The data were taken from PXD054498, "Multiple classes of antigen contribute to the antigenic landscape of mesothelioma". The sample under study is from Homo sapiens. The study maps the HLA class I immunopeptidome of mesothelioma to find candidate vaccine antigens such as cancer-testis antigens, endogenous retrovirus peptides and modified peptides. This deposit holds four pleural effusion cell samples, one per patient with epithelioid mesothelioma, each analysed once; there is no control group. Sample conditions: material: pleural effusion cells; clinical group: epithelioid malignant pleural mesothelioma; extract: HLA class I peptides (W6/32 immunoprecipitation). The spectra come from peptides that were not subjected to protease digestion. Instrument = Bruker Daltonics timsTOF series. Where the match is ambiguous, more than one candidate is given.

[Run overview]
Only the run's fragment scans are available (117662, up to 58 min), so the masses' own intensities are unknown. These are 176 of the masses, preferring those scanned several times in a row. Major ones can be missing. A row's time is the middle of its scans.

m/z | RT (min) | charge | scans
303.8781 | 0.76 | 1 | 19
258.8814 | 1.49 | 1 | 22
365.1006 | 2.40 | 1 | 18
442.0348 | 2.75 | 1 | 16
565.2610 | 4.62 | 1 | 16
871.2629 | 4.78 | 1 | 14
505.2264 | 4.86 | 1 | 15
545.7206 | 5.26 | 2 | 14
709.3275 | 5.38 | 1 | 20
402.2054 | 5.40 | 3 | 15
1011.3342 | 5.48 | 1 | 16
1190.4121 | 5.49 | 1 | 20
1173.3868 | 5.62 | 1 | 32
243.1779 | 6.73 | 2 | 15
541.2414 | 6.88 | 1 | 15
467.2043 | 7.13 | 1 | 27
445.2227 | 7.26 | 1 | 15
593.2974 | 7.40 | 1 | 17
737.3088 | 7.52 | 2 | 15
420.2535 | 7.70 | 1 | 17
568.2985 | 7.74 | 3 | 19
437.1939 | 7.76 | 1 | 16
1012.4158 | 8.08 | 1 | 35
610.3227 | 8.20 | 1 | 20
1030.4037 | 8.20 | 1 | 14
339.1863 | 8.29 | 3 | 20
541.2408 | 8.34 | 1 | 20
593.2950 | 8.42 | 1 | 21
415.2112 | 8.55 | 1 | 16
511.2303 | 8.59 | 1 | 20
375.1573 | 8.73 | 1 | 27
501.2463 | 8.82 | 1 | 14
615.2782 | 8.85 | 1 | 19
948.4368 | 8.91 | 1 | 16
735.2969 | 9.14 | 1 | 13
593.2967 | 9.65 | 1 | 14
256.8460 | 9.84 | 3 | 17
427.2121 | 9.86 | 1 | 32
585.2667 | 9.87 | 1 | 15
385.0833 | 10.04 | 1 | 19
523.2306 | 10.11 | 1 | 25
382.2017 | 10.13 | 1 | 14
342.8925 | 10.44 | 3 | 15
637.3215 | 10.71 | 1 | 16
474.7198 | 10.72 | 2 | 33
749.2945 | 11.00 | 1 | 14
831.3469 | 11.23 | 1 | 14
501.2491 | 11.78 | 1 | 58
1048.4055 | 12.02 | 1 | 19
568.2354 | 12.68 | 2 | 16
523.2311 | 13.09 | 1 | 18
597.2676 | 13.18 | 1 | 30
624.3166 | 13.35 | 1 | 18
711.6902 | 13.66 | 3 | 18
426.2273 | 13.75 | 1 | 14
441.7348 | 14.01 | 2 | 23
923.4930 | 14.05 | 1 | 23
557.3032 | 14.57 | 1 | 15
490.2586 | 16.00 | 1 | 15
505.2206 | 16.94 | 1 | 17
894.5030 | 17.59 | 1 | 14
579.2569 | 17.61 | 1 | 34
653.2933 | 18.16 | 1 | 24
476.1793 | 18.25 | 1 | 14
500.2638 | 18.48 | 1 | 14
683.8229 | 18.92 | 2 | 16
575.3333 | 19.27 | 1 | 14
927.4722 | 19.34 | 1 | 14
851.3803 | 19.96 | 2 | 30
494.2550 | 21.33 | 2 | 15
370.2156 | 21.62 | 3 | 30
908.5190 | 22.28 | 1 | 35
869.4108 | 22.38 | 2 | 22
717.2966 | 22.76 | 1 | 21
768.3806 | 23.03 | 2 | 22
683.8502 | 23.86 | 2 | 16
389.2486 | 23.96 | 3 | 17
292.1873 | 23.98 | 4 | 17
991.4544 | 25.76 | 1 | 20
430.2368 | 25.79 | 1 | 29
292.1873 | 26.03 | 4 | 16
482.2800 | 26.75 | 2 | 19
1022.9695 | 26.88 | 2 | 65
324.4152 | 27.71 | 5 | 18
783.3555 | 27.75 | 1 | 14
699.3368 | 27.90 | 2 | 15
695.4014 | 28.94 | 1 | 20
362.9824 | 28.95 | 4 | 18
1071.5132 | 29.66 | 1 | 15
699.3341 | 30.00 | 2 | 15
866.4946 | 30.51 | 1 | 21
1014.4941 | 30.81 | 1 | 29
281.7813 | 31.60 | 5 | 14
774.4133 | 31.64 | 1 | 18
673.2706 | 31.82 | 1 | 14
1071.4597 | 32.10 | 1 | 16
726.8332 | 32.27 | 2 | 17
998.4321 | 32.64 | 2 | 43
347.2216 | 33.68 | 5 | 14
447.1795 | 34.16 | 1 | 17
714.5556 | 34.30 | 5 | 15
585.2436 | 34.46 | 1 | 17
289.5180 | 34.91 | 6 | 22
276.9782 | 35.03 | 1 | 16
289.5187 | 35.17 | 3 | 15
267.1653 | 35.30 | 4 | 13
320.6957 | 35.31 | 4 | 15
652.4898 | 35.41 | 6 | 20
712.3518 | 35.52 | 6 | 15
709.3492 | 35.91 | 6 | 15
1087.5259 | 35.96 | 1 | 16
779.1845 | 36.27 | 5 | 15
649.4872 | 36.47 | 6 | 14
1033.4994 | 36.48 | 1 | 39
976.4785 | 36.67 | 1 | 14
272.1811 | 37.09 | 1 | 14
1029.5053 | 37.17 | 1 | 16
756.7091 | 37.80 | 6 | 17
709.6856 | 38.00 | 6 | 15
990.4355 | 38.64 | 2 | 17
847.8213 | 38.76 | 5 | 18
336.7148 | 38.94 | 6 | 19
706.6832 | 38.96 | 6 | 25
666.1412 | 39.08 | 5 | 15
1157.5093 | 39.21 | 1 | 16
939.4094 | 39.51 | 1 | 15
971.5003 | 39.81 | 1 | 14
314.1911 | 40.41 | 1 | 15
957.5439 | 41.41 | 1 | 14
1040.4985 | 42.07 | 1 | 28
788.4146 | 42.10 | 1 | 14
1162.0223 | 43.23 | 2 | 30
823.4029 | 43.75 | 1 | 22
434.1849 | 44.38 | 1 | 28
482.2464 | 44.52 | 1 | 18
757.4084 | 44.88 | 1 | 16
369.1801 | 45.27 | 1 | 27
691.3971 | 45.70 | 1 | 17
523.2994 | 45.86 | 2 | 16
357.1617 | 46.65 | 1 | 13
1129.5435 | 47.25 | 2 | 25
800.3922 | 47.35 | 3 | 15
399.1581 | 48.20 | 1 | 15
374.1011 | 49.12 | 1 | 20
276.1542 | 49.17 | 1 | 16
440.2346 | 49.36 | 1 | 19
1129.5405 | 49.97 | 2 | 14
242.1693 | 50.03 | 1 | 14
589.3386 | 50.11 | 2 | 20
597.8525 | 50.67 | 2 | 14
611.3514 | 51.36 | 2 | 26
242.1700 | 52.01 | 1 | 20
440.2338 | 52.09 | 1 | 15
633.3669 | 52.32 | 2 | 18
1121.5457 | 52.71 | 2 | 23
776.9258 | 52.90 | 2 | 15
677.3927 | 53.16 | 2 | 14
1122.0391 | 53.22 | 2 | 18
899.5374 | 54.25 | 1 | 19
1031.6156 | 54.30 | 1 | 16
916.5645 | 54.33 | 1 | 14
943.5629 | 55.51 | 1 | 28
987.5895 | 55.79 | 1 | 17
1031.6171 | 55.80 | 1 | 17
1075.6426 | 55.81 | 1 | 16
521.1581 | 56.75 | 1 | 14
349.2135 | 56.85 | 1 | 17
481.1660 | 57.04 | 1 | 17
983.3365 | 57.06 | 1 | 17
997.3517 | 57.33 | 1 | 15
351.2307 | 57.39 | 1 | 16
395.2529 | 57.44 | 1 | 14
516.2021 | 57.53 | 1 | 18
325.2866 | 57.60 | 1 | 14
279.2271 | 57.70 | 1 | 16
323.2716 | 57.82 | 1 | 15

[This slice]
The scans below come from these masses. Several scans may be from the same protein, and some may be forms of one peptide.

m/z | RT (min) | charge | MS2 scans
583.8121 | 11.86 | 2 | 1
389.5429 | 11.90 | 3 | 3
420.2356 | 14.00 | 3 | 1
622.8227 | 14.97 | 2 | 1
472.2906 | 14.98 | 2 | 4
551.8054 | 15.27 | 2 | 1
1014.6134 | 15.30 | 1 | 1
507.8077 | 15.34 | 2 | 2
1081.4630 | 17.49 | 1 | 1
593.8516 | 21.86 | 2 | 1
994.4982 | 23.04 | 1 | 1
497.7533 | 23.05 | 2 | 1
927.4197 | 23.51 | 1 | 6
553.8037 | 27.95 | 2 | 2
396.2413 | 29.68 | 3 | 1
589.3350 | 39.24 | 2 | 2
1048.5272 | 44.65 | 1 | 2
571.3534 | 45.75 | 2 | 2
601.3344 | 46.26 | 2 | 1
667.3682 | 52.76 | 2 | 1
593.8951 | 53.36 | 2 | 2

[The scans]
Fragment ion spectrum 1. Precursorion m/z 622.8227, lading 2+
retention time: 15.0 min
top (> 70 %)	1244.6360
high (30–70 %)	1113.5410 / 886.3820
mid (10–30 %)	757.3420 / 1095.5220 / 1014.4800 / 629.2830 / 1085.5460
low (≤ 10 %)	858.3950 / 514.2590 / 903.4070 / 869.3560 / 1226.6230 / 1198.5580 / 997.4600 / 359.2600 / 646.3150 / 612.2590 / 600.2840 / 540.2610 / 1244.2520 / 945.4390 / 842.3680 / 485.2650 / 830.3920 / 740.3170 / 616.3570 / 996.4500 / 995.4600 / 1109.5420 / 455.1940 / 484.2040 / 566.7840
Suggested sequence: RELDDQEKVL (very high)
Protein: Periplakin (PPL, O60437)
Labelled peaks: 359.2600 y3 | 485.2650 internal QEKV | 514.2590 b4 | 612.2590 b5-NH3 | 616.3570 y5 | 629.2830 b5 | 740.3170 b6-NH3 | 757.3420 b6 | 858.3950 a7 | 869.3560 b7-NH3 | 886.3820 b7 | 996.4500 b8-H2O | 997.4600 b8-NH3 | 1014.4800 b8 | 1085.5460 a9 | 1095.5220 b9-H2O | 1113.5410 b9 | 1244.6360 precursor

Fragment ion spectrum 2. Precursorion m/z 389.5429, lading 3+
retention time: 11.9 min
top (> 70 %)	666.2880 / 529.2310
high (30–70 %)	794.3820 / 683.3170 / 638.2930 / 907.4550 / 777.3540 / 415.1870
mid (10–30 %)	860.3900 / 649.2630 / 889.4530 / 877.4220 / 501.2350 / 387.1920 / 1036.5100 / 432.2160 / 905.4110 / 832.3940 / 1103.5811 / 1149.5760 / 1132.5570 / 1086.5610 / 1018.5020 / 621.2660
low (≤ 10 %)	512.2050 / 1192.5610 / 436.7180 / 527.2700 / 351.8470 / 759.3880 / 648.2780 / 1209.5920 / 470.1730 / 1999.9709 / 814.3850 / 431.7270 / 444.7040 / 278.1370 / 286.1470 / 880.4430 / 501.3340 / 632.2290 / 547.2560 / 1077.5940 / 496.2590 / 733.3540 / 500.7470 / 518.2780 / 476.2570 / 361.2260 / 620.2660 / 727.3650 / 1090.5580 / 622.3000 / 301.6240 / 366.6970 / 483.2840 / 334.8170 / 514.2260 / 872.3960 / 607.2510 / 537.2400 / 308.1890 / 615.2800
Suggested sequence: REENHKLQL (very high)
Protein: Periplakin (PPL, O60437)
Labelled peaks: 286.1470 b2 | 387.1920 a3 | 415.1870 b3 | 501.2350 a4 | 501.3340 y4 | 512.2050 b4-NH3 | 529.2310 b4 | 638.2930 a5 | 648.2780 b5-H2O | 649.2630 b5-NH3 | 666.2880 b5 | 777.3540 b6-NH3 | 794.3820 b6 | 889.4530 b7-H2O | 907.4550 b7 | 1018.5020 b8-NH3

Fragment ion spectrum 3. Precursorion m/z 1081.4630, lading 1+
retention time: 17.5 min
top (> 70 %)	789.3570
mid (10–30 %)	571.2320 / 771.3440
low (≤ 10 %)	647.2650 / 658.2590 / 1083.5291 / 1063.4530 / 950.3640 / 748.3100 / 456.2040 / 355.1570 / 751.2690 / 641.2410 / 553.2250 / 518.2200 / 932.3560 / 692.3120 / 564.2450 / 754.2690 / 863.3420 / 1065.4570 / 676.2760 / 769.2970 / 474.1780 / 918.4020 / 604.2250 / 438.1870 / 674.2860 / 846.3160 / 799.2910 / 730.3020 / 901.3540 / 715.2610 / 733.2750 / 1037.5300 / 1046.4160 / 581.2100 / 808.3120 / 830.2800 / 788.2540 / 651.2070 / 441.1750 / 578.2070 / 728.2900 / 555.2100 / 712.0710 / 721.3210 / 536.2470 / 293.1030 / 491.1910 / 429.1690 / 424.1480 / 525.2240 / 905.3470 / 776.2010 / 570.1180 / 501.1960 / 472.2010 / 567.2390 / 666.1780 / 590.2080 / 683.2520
Suggested sequence: YEPQETDSL (very high)
Protein: Periplakin (PPL, O60437)
Labelled peaks: 355.1570 internal EPQ | 456.2040 internal PQET | 474.1780 internal QETD | 501.1960 b4-NH3 | 518.2200 b4 | 564.2450 y5 | 571.2320 internal PQETD | 647.2650 b5 | 658.2590 internal PQETDS | 674.2860 y6-H2O | 692.3120 y6 | 730.3020 b6-H2O | 748.3100 b6 | 771.3440 y7-H2O | 789.3570 y7 | 846.3160 b7-NH3 | 863.3420 b7 | 901.3540 y8-NH3 | 918.4020 y8 | 932.3560 b8-H2O | 950.3640 b8 | 1063.4530 precursor-H2O

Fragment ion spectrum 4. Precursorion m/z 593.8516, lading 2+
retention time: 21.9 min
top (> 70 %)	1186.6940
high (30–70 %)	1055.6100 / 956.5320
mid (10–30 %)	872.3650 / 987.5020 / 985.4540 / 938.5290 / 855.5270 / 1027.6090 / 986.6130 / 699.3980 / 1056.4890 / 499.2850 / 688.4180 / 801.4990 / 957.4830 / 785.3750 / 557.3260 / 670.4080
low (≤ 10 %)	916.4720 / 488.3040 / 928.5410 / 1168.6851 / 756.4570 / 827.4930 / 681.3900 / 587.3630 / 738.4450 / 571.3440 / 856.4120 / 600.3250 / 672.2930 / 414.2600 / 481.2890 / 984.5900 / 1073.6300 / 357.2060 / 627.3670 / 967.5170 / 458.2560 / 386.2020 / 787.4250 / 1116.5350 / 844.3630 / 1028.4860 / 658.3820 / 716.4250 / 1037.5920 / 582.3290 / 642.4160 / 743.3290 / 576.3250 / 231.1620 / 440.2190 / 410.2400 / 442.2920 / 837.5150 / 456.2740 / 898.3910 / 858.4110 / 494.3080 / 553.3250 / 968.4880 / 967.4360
Suggested sequence: AEGKITVKEVL (very high)
Protein: Periplakin (PPL, O60437)
Labelled peaks: 357.2060 internal VKE | 386.2020 b4 | 442.2920 internal KITV | 456.2740 internal VKEV | 458.2560 internal TVKE | 488.3040 y4 | 499.2850 b5 | 582.3290 b6-H2O | 587.3630 y5 | 600.3250 b6 | 670.4080 y6-H2O | 681.3900 b7-H2O | 688.4180 y6 | 699.3980 b7 | 801.4990 y7 | 827.4930 b8 | 928.5410 a9 | 938.5290 b9-H2O | 956.5320 b9 | 986.6130 y9 | 1027.6090 a10 | 1037.5920 b10-H2O | 1055.6100 b10 | 1186.6940 precursor
Further peaks fit a co-eluting peptide: AEAEERGELAL, 2+, precursor 594.29. Ions: 658.3820 y6 | 743.3290 b7 | 787.4250 y7 | 872.3650 b8 | 916.4720 y8 | 985.4540 b9 | 987.5020 y9 | 1056.4890 b10 | 1116.5350 y10

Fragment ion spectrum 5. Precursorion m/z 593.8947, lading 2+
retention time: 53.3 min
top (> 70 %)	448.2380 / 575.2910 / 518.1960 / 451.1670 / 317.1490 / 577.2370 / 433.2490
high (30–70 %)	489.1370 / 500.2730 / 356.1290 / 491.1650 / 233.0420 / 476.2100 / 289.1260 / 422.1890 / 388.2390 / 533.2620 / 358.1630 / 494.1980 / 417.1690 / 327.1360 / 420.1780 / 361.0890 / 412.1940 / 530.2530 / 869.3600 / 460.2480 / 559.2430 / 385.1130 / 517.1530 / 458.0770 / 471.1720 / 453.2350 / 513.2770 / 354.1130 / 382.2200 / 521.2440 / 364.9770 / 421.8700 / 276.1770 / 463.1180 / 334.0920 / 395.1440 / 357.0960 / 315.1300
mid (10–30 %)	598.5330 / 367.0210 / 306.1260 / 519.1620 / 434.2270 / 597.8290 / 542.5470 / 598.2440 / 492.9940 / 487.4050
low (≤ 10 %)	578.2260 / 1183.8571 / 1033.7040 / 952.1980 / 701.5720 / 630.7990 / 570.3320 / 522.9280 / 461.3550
Suggested sequence: no confident match

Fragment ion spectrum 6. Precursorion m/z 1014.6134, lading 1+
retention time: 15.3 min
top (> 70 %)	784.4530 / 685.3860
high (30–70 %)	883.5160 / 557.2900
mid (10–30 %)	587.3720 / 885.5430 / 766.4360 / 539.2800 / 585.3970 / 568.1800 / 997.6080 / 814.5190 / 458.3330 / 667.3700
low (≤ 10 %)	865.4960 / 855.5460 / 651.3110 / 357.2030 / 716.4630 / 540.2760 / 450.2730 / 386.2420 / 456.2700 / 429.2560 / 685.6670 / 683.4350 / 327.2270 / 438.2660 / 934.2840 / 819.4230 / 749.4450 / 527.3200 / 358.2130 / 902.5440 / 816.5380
Suggested sequence: AEVKEKVVL (very high)
Protein: Periplakin (PPL, O60437)
Labelled peaks: 386.2420 internal KEK | 458.3330 y4 | 539.2800 b5-H2O | 540.2760 b5-H2O isotope | 557.2900 b5 | 587.3720 y5 | 667.3700 b6-H2O | 685.3860 b6 | 766.4360 b7-H2O | 784.4530 b7 | 865.4960 b8-H2O | 883.5160 b8

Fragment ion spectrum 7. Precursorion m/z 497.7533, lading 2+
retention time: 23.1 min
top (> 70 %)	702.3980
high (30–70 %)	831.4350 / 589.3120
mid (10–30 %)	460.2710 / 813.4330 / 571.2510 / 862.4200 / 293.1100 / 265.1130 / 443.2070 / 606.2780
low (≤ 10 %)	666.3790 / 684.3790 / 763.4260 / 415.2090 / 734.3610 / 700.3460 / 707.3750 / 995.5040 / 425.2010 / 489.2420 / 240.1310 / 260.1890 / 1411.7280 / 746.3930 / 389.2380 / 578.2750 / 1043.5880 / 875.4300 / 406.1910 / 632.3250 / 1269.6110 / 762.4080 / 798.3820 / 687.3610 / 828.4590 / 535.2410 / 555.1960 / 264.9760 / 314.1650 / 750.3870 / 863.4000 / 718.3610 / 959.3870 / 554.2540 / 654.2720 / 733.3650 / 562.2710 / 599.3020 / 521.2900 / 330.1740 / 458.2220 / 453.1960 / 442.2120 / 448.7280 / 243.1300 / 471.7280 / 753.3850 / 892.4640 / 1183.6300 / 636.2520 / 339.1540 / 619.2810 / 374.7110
Suggested sequence: YELEAEKL (very high)
Protein: Periplakin (PPL, O60437)
Labelled peaks: 243.1300 internal EL | 260.1890 y2 | 265.1130 a2 | 293.1100 b2 | 314.1650 internal LEA | 389.2380 y3 | 406.1910 b3 | 443.2070 internal ELEA | 458.2220 internal EAEK | 460.2710 y4 | 489.2420 precursor-NH3^2+ | 535.2410 b4 | 578.2750 a5 | 589.3120 y5 | 606.2780 b5 | 684.3790 y6-H2O | 702.3980 y6 | 813.4330 y7-H2O | 831.4350 y7 | 863.4000 b7

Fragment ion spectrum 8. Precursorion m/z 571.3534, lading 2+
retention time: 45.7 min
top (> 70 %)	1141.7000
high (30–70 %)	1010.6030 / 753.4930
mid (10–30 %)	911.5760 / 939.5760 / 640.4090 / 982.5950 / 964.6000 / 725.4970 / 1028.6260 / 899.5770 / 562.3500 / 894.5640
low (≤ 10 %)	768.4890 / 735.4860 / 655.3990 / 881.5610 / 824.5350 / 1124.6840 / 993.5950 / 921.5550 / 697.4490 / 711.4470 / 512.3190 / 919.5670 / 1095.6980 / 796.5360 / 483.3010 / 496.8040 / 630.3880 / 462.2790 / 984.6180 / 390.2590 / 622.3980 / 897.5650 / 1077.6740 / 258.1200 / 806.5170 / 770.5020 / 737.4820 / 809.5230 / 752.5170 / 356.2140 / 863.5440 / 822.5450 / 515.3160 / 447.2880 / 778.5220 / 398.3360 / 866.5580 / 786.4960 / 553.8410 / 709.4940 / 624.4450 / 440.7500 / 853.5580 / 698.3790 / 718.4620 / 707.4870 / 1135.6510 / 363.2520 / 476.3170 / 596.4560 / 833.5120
Suggested sequence: ELLRKIWAL (very high)
Protein: Periplakin (PPL, O60437)
Labelled peaks: 356.2140 b3 | 496.8040 b8-H2O^2+ | 512.3190 b4 | 562.3500 precursor-H2O^2+ | 622.3980 b5-H2O | 630.3880 y5 | 640.4090 b5 | 725.4970 a6 | 735.4860 b6-H2O | 753.4930 b6 | 786.4960 y6 | 899.5770 y7 | 911.5760 a7 | 921.5550 b7-H2O | 939.5760 b7 | 993.5950 b8-NH3 | 1010.6030 b8 | 1141.7000 precursor

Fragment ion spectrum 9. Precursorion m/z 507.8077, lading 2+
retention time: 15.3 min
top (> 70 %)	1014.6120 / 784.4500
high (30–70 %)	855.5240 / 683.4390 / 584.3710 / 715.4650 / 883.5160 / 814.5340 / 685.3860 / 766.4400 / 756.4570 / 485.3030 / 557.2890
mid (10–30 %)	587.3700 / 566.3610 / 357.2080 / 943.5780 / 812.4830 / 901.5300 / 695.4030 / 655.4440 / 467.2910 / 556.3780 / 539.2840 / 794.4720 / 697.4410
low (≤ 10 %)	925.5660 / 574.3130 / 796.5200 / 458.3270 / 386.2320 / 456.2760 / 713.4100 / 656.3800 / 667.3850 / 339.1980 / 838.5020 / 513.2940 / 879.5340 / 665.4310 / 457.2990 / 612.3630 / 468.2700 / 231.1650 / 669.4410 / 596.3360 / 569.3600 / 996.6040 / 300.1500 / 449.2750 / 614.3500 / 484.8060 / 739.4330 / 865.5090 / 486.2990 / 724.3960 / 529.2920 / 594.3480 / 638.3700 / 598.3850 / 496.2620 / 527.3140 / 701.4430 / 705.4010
The same neutral mass as scan 6, in a different charge state and at about the same time. The peaks in common include scan 6's b5, b6, b7, b8, y4 and y5.
Suggested sequence: AEVKEKVVL (very high)
Protein: Periplakin (PPL, O60437)
Labelled peaks: 231.1650 y2 | 300.1500 b3 | 339.1980 internal EVK-H2O | 357.2080 internal EVK | 386.2320 internal KEK | 456.2760 internal EKVV | 458.3270 y4 | 485.3030 internal VKEK | 486.2990 internal VKEK isotope | 529.2920 a5 | 539.2840 b5-H2O | 557.2890 b5 | 569.3600 y5-H2O | 587.3700 y5 | 685.3860 b6 | 715.4650 y6 | 756.4570 a7 | 766.4400 b7-H2O | 784.4500 b7 | 796.5200 y7-H2O | 814.5340 y7 | 855.5240 a8 | 865.5090 b8-H2O | 883.5160 b8 | 925.5660 y8-H2O | 943.5780 y8 | 1014.6120 precursor

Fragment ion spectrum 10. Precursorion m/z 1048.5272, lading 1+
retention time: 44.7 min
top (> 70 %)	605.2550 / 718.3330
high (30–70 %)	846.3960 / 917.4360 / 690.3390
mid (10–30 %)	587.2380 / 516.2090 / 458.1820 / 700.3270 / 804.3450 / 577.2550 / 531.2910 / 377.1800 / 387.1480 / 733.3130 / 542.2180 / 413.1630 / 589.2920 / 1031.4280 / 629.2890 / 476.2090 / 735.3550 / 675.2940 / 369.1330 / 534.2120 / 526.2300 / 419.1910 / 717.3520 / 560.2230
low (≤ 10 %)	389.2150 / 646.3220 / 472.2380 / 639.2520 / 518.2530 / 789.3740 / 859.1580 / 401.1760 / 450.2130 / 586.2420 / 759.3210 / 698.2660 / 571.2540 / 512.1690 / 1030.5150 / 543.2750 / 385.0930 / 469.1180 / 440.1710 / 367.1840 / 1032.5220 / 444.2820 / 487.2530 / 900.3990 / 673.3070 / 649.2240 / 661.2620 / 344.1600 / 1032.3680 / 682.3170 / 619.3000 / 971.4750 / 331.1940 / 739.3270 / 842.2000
Suggested sequence: AEGEAFIQAL (very high)
Protein: Periplakin (PPL, O60437)
Labelled peaks: 331.1940 y3 | 387.1480 b4 | 389.2150 internal FIQ | 440.1710 b5-H2O | 444.2820 y4 | 458.1820 b5 | 577.2550 a6 | 587.2380 b6-H2O | 605.2550 b6 | 690.3390 a7 | 700.3270 b7-H2O | 718.3330 b7 | 846.3960 b8 | 900.3990 b9-NH3 | 917.4360 b9 | 1030.5150 precursor-H2O

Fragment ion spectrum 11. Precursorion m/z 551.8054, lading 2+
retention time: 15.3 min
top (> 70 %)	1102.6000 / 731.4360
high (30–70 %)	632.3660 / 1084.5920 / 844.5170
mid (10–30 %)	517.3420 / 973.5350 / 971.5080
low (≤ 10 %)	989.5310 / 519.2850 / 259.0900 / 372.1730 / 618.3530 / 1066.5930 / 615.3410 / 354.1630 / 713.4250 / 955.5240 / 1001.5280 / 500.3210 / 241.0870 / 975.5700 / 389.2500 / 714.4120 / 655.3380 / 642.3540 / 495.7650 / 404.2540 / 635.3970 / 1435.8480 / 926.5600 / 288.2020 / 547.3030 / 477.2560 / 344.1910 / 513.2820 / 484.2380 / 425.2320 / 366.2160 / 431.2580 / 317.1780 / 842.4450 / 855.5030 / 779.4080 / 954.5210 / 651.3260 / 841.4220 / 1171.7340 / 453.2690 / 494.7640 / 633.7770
Suggested sequence: EEIVDKTRL (very high)
Protein: Periplakin (PPL, O60437)
Labelled peaks: 259.0900 b2 | 288.2020 y2 | 354.1630 b3-H2O | 366.2160 y6^2+ | 372.1730 b3 | 389.2500 y3 | 477.2560 b8-H2O^2+ | 500.3210 y4-NH3 | 517.3420 y4 | 615.3410 y5-NH3 | 632.3660 y5 | 713.4250 y6-H2O | 714.4120 y6-NH3 | 731.4360 y6 | 844.5170 y7 | 971.5080 b8 | 1102.6000 precursor

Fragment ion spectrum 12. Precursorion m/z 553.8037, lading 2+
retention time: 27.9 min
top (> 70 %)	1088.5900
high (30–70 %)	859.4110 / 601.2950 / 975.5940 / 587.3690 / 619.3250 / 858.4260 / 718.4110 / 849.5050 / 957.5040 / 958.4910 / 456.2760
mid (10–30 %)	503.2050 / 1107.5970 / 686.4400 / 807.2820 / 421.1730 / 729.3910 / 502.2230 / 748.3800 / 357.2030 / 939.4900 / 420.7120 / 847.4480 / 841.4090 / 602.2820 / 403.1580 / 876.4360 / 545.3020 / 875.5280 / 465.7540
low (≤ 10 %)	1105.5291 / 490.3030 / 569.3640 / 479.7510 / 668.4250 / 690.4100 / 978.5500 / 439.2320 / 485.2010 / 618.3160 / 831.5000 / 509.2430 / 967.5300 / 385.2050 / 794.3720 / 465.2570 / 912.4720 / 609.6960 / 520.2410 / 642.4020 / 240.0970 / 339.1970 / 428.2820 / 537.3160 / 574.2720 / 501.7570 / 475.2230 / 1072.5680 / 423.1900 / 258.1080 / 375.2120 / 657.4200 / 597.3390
Suggested sequence: QEYVVKEVL (very high)
Protein: Periplakin (PPL, O60437)
Labelled peaks: 240.0970 b2-H2O | 258.1080 b2 | 403.1580 b3-H2O | 421.1730 b3 | 456.2760 internal VVKE | 479.7510 b8-NH3^2+ | 490.3030 internal YVVK | 502.2230 b4-H2O | 503.2050 b4-NH3 | 520.2410 b4 | 545.3020 precursor-NH3^2+ | 569.3640 y5-H2O | 587.3690 y5 | 601.2950 b5-H2O | 602.2820 b5-NH3 | 619.3250 b5 | 668.4250 y6-H2O | 686.4400 y6 | 729.3910 b6-H2O | 831.5000 y7-H2O | 849.5050 y7 | 858.4260 b7-H2O | 859.4110 b7-NH3 | 876.4360 b7 | 957.5040 b8-H2O | 958.4910 b8-NH3 | 978.5500 y8

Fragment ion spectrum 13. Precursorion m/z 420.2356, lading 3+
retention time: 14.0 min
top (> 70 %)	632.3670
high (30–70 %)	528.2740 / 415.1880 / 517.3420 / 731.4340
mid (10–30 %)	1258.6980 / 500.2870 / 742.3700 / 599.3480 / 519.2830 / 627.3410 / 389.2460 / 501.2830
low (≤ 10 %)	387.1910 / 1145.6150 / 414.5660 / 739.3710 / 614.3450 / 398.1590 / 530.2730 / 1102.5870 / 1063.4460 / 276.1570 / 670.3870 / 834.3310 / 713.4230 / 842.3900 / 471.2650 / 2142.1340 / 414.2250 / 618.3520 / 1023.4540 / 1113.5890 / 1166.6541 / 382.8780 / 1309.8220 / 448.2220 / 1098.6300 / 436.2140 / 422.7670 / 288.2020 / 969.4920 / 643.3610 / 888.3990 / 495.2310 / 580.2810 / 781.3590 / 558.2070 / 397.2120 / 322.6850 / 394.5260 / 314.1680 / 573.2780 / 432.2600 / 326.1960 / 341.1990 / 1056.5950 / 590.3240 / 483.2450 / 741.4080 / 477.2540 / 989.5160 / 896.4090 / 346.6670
Compared with scan 11, the neutral mass is about 156.09 Da heavier. Recurring here: scan 11's y2, y3, y4, y5 and y6. Moved by the same mass: that scan's b2 to 415.1880 (b3 here), b3 to 528.2740 (b4 here).
Suggested sequence: REEIVDKTRL (very high)
Protein: Periplakin (PPL, O60437)
Labelled peaks: 288.2020 y2 | 314.1680 b5^2+ | 387.1910 a3 | 389.2460 y3 | 398.1590 b3-NH3 | 414.2250 precursor-H2O^3+ | 414.5660 precursor-NH3^3+ | 415.1880 b3 | 422.7670 y7^2+ | 477.2540 b8-H2O^2+ | 517.3420 y4 | 528.2740 b4 | 599.3480 a5 | 614.3450 y5-H2O | 627.3410 b5 | 632.3670 y5 | 713.4230 y6-H2O | 731.4340 y6 | 742.3700 b6 | 1102.5870 y9 | 1258.6980 precursor

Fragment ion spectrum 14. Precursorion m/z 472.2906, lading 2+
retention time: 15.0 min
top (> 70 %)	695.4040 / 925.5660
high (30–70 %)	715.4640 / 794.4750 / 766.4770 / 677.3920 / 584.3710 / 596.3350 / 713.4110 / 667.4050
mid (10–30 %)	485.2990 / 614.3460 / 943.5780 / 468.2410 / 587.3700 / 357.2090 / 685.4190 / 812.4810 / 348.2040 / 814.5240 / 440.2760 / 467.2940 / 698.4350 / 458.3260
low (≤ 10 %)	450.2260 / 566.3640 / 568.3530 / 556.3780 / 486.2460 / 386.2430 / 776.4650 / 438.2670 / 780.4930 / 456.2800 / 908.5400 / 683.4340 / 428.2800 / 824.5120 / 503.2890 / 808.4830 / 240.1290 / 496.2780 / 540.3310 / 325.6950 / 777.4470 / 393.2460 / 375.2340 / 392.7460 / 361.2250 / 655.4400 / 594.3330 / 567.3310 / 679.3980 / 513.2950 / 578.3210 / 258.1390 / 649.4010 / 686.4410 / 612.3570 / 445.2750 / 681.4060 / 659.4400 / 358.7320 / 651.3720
Relative to scan 9, the neutral mass is about 71.03 Da lighter. Recurring here: that scan's y4, y5, y6 and y7. Moved by the same mass: scan 9's b5 to 486.2460 (b4 here), b6 to 614.3460 (b5 here), b7 to 713.4110 (b6 here), b8 to 812.4810 (b7 here).
Suggested sequence: EVKEKVVL (very high)
Protein: Periplakin (PPL, O60437)
Labelled peaks: 240.1290 internal KE-H2O | 258.1390 internal KE | 348.2040 b6-H2O^2+ | 357.2090 b3 | 456.2800 internal EKVV | 458.3260 y4 | 468.2410 b4-H2O | 485.2990 internal VKEK | 486.2460 b4 | 587.3700 y5 | 596.3350 b5-H2O | 614.3460 b5 | 685.4190 a6 | 695.4040 b6-H2O | 698.4350 y6-NH3 | 713.4110 b6 | 715.4640 y6 | 794.4750 b7-H2O | 812.4810 b7 | 814.5240 y7 | 943.5780 precursor

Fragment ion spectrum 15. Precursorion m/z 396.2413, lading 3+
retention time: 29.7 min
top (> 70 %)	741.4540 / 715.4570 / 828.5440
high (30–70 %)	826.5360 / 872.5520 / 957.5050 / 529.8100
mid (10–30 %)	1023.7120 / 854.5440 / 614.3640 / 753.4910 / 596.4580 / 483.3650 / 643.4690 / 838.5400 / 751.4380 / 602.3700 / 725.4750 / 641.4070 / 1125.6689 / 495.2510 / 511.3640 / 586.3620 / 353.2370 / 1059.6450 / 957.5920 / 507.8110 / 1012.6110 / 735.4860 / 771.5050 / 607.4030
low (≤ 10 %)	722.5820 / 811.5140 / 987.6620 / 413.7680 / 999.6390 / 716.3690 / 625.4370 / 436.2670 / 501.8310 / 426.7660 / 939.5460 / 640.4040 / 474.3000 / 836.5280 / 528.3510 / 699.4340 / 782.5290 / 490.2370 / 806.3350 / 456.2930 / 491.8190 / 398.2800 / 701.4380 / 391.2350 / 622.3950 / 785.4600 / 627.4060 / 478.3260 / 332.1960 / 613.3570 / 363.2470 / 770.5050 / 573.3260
Suggested sequence: KTELLRKIW (high)
Protein: Periplakin (PPL, O60437)
Labelled peaks: 398.2800 internal LRK | 426.7660 b7-NH3^2+ | 491.8190 b8^2+ | 511.3640 internal LLRK | 529.8100 y8^2+ | 602.3700 y4 | 715.4570 y5 | 741.4540 b6 | 811.5140 y6-NH3 | 828.5440 y6 | 939.5460 y7-H2O | 957.5920 y7

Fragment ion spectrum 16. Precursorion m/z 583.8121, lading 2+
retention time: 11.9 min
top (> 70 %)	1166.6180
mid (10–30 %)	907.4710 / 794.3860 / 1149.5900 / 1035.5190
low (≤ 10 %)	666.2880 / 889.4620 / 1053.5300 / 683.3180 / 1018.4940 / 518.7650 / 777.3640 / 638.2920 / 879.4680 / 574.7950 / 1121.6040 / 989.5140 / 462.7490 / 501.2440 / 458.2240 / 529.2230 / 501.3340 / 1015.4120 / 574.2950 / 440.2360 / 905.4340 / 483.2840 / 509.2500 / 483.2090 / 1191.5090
The same neutral mass as scan 2, at another charge and at about the same time. Shared peaks include that scan's b4, b5, b6, b7 and y4.
Suggested sequence: REENHKLQL (very high)
Protein: Periplakin (PPL, O60437)
Labelled peaks: 501.2440 a4 | 501.3340 y4 | 509.2500 b8-H2O^2+ | 529.2230 b4 | 574.7950 precursor-H2O^2+ | 638.2920 a5 | 666.2880 b5 | 777.3640 b6-NH3 | 794.3860 b6 | 879.4680 a7 | 889.4620 b7-H2O | 907.4710 b7 | 1018.4940 b8-NH3 | 1035.5190 b8 | 1166.6180 precursor

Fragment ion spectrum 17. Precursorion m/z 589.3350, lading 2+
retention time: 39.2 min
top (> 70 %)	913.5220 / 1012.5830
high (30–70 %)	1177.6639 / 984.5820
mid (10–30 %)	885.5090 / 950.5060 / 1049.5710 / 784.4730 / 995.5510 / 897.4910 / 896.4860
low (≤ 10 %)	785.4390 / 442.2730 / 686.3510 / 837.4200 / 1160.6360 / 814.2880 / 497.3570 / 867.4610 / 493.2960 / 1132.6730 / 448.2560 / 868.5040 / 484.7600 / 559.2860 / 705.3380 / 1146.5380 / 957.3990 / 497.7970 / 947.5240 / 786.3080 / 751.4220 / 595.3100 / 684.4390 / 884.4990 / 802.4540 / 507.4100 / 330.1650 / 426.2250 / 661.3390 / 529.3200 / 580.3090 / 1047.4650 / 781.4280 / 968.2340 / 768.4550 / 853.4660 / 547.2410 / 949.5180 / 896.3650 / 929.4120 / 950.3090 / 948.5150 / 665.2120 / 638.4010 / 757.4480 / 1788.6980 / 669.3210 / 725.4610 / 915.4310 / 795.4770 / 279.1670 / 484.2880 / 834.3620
Suggested sequence: KVIRWTEVF (very high)
Protein: Zinc finger FYVE domain-containing protein 9 (ZFYVE9, O95405)
Labelled peaks: 330.1650 internal TEV | 448.2560 b7-H2O^2+ | 497.3570 b4 | 497.7970 b8-H2O^2+ | 784.4730 b6 | 837.4200 y6 | 896.4860 b7-NH3 | 897.4910 b7-NH3 isotope | 913.5220 b7 | 950.5060 y7 | 984.5820 a8 | 995.5510 b8-NH3 | 1012.5830 b8 | 1049.5710 y8 | 1177.6639 precursor

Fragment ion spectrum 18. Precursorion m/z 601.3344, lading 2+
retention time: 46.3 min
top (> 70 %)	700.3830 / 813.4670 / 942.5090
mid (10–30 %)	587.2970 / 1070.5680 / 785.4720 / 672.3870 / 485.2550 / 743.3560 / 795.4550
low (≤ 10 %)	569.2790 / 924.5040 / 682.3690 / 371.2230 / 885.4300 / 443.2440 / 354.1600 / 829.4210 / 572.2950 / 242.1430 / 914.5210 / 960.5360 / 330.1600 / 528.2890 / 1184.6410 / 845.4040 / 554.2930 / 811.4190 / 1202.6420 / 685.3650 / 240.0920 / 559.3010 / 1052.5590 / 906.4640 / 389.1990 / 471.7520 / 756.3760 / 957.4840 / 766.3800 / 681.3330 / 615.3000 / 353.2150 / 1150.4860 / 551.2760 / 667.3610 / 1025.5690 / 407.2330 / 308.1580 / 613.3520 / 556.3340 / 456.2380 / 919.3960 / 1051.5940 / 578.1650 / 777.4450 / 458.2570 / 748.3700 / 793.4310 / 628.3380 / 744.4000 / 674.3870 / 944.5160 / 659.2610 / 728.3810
Suggested sequence: KELSELIEQL (very high)
Protein: Periplakin (PPL, O60437)
Labelled peaks: 242.1430 y2-H2O | 330.1600 internal ELS | 353.2150 b3-H2O | 371.2230 b3 | 389.1990 y3 | 407.2330 b7^2+ | 443.2440 internal LSEL | 458.2570 b4 | 471.7520 b8^2+ | 485.2550 y4-NH3 | 559.3010 a5 | 569.2790 b5-H2O | 587.2970 b5 | 672.3870 a6 | 682.3690 b6-H2O | 700.3830 b6 | 744.4000 y6 | 785.4720 a7 | 795.4550 b7-H2O | 813.4670 b7 | 914.5210 a8 | 924.5040 b8-H2O | 942.5090 b8 | 944.5160 y8 | 1052.5590 b9-H2O | 1070.5680 b9

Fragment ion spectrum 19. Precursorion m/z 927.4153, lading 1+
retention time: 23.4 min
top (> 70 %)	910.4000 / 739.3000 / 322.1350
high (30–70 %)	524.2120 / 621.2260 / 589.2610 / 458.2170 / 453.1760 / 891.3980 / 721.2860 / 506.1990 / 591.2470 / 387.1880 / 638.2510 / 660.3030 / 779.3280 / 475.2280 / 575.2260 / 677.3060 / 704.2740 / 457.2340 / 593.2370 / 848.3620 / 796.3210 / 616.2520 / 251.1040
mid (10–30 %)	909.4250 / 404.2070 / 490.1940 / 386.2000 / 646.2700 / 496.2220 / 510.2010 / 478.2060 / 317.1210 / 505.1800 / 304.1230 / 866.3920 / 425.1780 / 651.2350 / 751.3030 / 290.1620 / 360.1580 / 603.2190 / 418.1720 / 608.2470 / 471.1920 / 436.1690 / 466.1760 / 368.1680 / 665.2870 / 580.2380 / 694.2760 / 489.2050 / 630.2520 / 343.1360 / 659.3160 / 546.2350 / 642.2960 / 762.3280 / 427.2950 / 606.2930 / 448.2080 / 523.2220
Suggested sequence: SYAMANTGI (very high)
Protein: Sodium-coupled neutral amino acid symporter 2 (SLC38A2, Q96QD8) (or a close relative)
Labelled peaks: 251.1040 b2 | 290.1620 y3 | 317.1210 internal MAN | 322.1350 b3 | 386.2000 y4-H2O | 387.1880 y4-NH3 | 404.2070 y4 | 418.1720 internal MANT | 425.1780 a4 | 453.1760 b4 | 457.2340 y5-H2O | 458.2170 y5-NH3 | 496.2220 a5 | 506.1990 b5-H2O | 524.2120 b5 | 589.2610 y6-NH3 | 606.2930 y6 | 621.2260 b6-NH3 | 638.2510 b6 | 659.3160 y7-H2O | 660.3030 y7-NH3 | 677.3060 y7 | 721.2860 b7-H2O | 739.3000 b7 | 796.3210 b8 | 909.4250 precursor-H2O | 910.4000 precursor-NH3

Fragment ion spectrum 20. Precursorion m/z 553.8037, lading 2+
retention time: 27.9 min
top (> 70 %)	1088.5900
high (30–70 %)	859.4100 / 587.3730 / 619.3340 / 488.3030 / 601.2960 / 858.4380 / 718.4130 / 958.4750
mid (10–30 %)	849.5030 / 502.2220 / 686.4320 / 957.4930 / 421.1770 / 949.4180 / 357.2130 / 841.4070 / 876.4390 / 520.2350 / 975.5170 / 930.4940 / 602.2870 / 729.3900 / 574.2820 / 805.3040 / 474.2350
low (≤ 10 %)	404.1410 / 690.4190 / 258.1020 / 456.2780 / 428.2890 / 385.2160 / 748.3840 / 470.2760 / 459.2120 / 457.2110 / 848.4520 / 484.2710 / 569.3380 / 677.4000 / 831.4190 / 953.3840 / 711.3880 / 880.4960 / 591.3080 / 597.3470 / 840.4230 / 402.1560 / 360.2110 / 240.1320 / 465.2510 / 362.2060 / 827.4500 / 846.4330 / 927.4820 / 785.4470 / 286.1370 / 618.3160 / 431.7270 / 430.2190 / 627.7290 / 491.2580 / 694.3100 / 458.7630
Same precursor as scan 12 and at about the same time. The peaks in common include that scan's b2, b3, b4, b7, y5, y6 and y7.
Suggested sequence: QEYVVKEVL (very high)
Protein: Periplakin (PPL, O60437)
Labelled peaks: 258.1020 b2 | 357.2130 internal VKE | 360.2110 y3 | 362.2060 internal YVV | 404.1410 b3-NH3 | 421.1770 b3 | 430.2190 b7-NH3^2+ | 456.2780 internal VVKE | 488.3030 y4 | 502.2220 b4-H2O | 520.2350 b4 | 587.3730 y5 | 601.2960 b5-H2O | 602.2870 b5-NH3 | 686.4320 y6 | 729.3900 b6-H2O | 848.4520 a7 | 849.5030 y7 | 858.4380 b7-H2O | 859.4100 b7-NH3 | 876.4390 b7 | 957.4930 b8-H2O | 958.4750 b8-NH3 | 975.5170 b8

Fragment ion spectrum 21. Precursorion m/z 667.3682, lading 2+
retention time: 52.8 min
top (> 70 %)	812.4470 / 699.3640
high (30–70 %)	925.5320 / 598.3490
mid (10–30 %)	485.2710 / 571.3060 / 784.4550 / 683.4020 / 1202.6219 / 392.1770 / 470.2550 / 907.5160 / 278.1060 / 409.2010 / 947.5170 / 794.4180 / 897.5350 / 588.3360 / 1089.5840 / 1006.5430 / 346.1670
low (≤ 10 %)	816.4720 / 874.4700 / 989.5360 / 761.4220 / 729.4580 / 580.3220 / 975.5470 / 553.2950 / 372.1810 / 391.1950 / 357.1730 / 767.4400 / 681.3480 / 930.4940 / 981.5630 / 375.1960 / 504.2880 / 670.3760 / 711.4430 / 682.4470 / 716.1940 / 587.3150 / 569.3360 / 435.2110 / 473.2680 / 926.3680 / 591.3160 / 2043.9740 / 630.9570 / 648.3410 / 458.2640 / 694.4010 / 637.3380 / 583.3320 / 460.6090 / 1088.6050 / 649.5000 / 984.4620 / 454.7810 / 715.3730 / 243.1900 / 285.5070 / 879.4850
Suggested sequence: [Acetyl]-ATLKDQLIYNL (very high)
Protein: L-lactate dehydrogenase A chain (LDHA, P00338)
Labelled peaks: 357.1730 internal DQL | 372.1810 internal KDQ | 391.1950 y3-H2O | 392.1770 y3-NH3 | 409.2010 y3 | 458.2640 internal TLKD | 470.2550 internal DQLI | 485.2710 internal LKDQ | 553.2950 b5-H2O | 571.3060 b5 | 681.3480 b6-H2O | 699.3640 b6 | 784.4550 a7 | 794.4180 b7-H2O | 812.4470 b7 | 897.5350 a8 | 907.5160 b8-H2O | 925.5320 b8 | 989.5360 y8-NH3 | 1006.5430 y8 | 1088.6050 b9 | 1202.6219 b10

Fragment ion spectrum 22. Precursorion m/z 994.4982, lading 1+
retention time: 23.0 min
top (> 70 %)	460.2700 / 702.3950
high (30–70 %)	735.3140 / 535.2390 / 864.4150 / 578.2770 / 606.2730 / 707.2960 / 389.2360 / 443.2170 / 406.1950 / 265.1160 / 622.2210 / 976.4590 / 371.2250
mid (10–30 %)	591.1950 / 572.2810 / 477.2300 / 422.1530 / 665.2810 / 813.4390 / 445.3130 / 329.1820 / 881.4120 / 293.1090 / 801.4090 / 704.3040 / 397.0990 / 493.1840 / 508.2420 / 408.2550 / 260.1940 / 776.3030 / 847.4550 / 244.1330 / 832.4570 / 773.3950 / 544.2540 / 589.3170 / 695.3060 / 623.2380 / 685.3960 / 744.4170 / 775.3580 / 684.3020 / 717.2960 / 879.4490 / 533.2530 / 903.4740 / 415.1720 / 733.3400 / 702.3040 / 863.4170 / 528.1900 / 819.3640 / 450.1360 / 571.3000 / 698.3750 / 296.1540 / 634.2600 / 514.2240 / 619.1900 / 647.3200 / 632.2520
Same neutral mass as scan 7, at another charge and at about the same time. Recurring here: scan 7's b4, b5, b7, y2, y3, y4, y5 and y6.
Suggested sequence: YELEAEKL (very high)
Protein: Periplakin (PPL, O60437)
Labelled peaks: 260.1940 y2 | 265.1160 a2 | 293.1090 b2 | 329.1820 internal AEK | 371.2250 y3-H2O | 389.2360 y3 | 406.1950 b3 | 443.2170 internal ELEA | 460.2700 y4 | 535.2390 b4 | 571.3000 y5-H2O | 572.2810 y5-NH3 | 578.2770 a5 | 589.3170 y5 | 606.2730 b5 | 702.3950 y6 | 717.2960 b6-H2O | 735.3140 b6 | 813.4390 y7-H2O | 863.4170 b7

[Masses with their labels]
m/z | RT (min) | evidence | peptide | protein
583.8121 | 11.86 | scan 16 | REENHKLQL | PPL
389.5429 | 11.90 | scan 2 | REENHKLQL | PPL
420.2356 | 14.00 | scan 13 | REEIVDKTRL | PPL
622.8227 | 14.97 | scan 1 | RELDDQEKVL | PPL
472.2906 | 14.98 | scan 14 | EVKEKVVL | PPL
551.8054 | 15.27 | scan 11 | EEIVDKTRL | PPL
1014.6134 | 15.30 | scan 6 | AEVKEKVVL | PPL
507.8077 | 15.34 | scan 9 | AEVKEKVVL | PPL
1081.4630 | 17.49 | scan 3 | YEPQETDSL | PPL
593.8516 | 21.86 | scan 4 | AEGKITVKEVL | PPL
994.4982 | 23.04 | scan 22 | YELEAEKL | PPL
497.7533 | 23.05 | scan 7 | YELEAEKL | PPL
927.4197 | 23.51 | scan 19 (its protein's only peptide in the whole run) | SYAMANTGI | SLC38A2 (or a close relative) (rests on one peptide)
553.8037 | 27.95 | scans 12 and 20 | QEYVVKEVL | PPL
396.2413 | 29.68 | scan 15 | KTELLRKIW | PPL
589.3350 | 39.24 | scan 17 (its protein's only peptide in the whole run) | KVIRWTEVF | ZFYVE9 (rests on one peptide)
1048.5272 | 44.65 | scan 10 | AEGEAFIQAL | PPL
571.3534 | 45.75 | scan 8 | ELLRKIWAL | PPL
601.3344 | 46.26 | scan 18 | KELSELIEQL | PPL
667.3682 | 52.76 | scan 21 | [Acetyl]-ATLKDQLIYNL | LDHA
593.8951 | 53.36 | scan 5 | unknown | -

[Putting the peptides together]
- Scans 1, 2, 3, 4, 6, 7, 8, 9, 10, 11, 12, 13, 14, 15, 16, 18, 20 and 22: 14 peptides of Periplakin (PPL, O60437). These scans cover residues 25-34, 362-371, 568-577, 752-760, 801-808, 990-998, 1108-1118, 1151-1161, 1252-1261, 1493-1501 and 1562-1570 of its 1756 residues.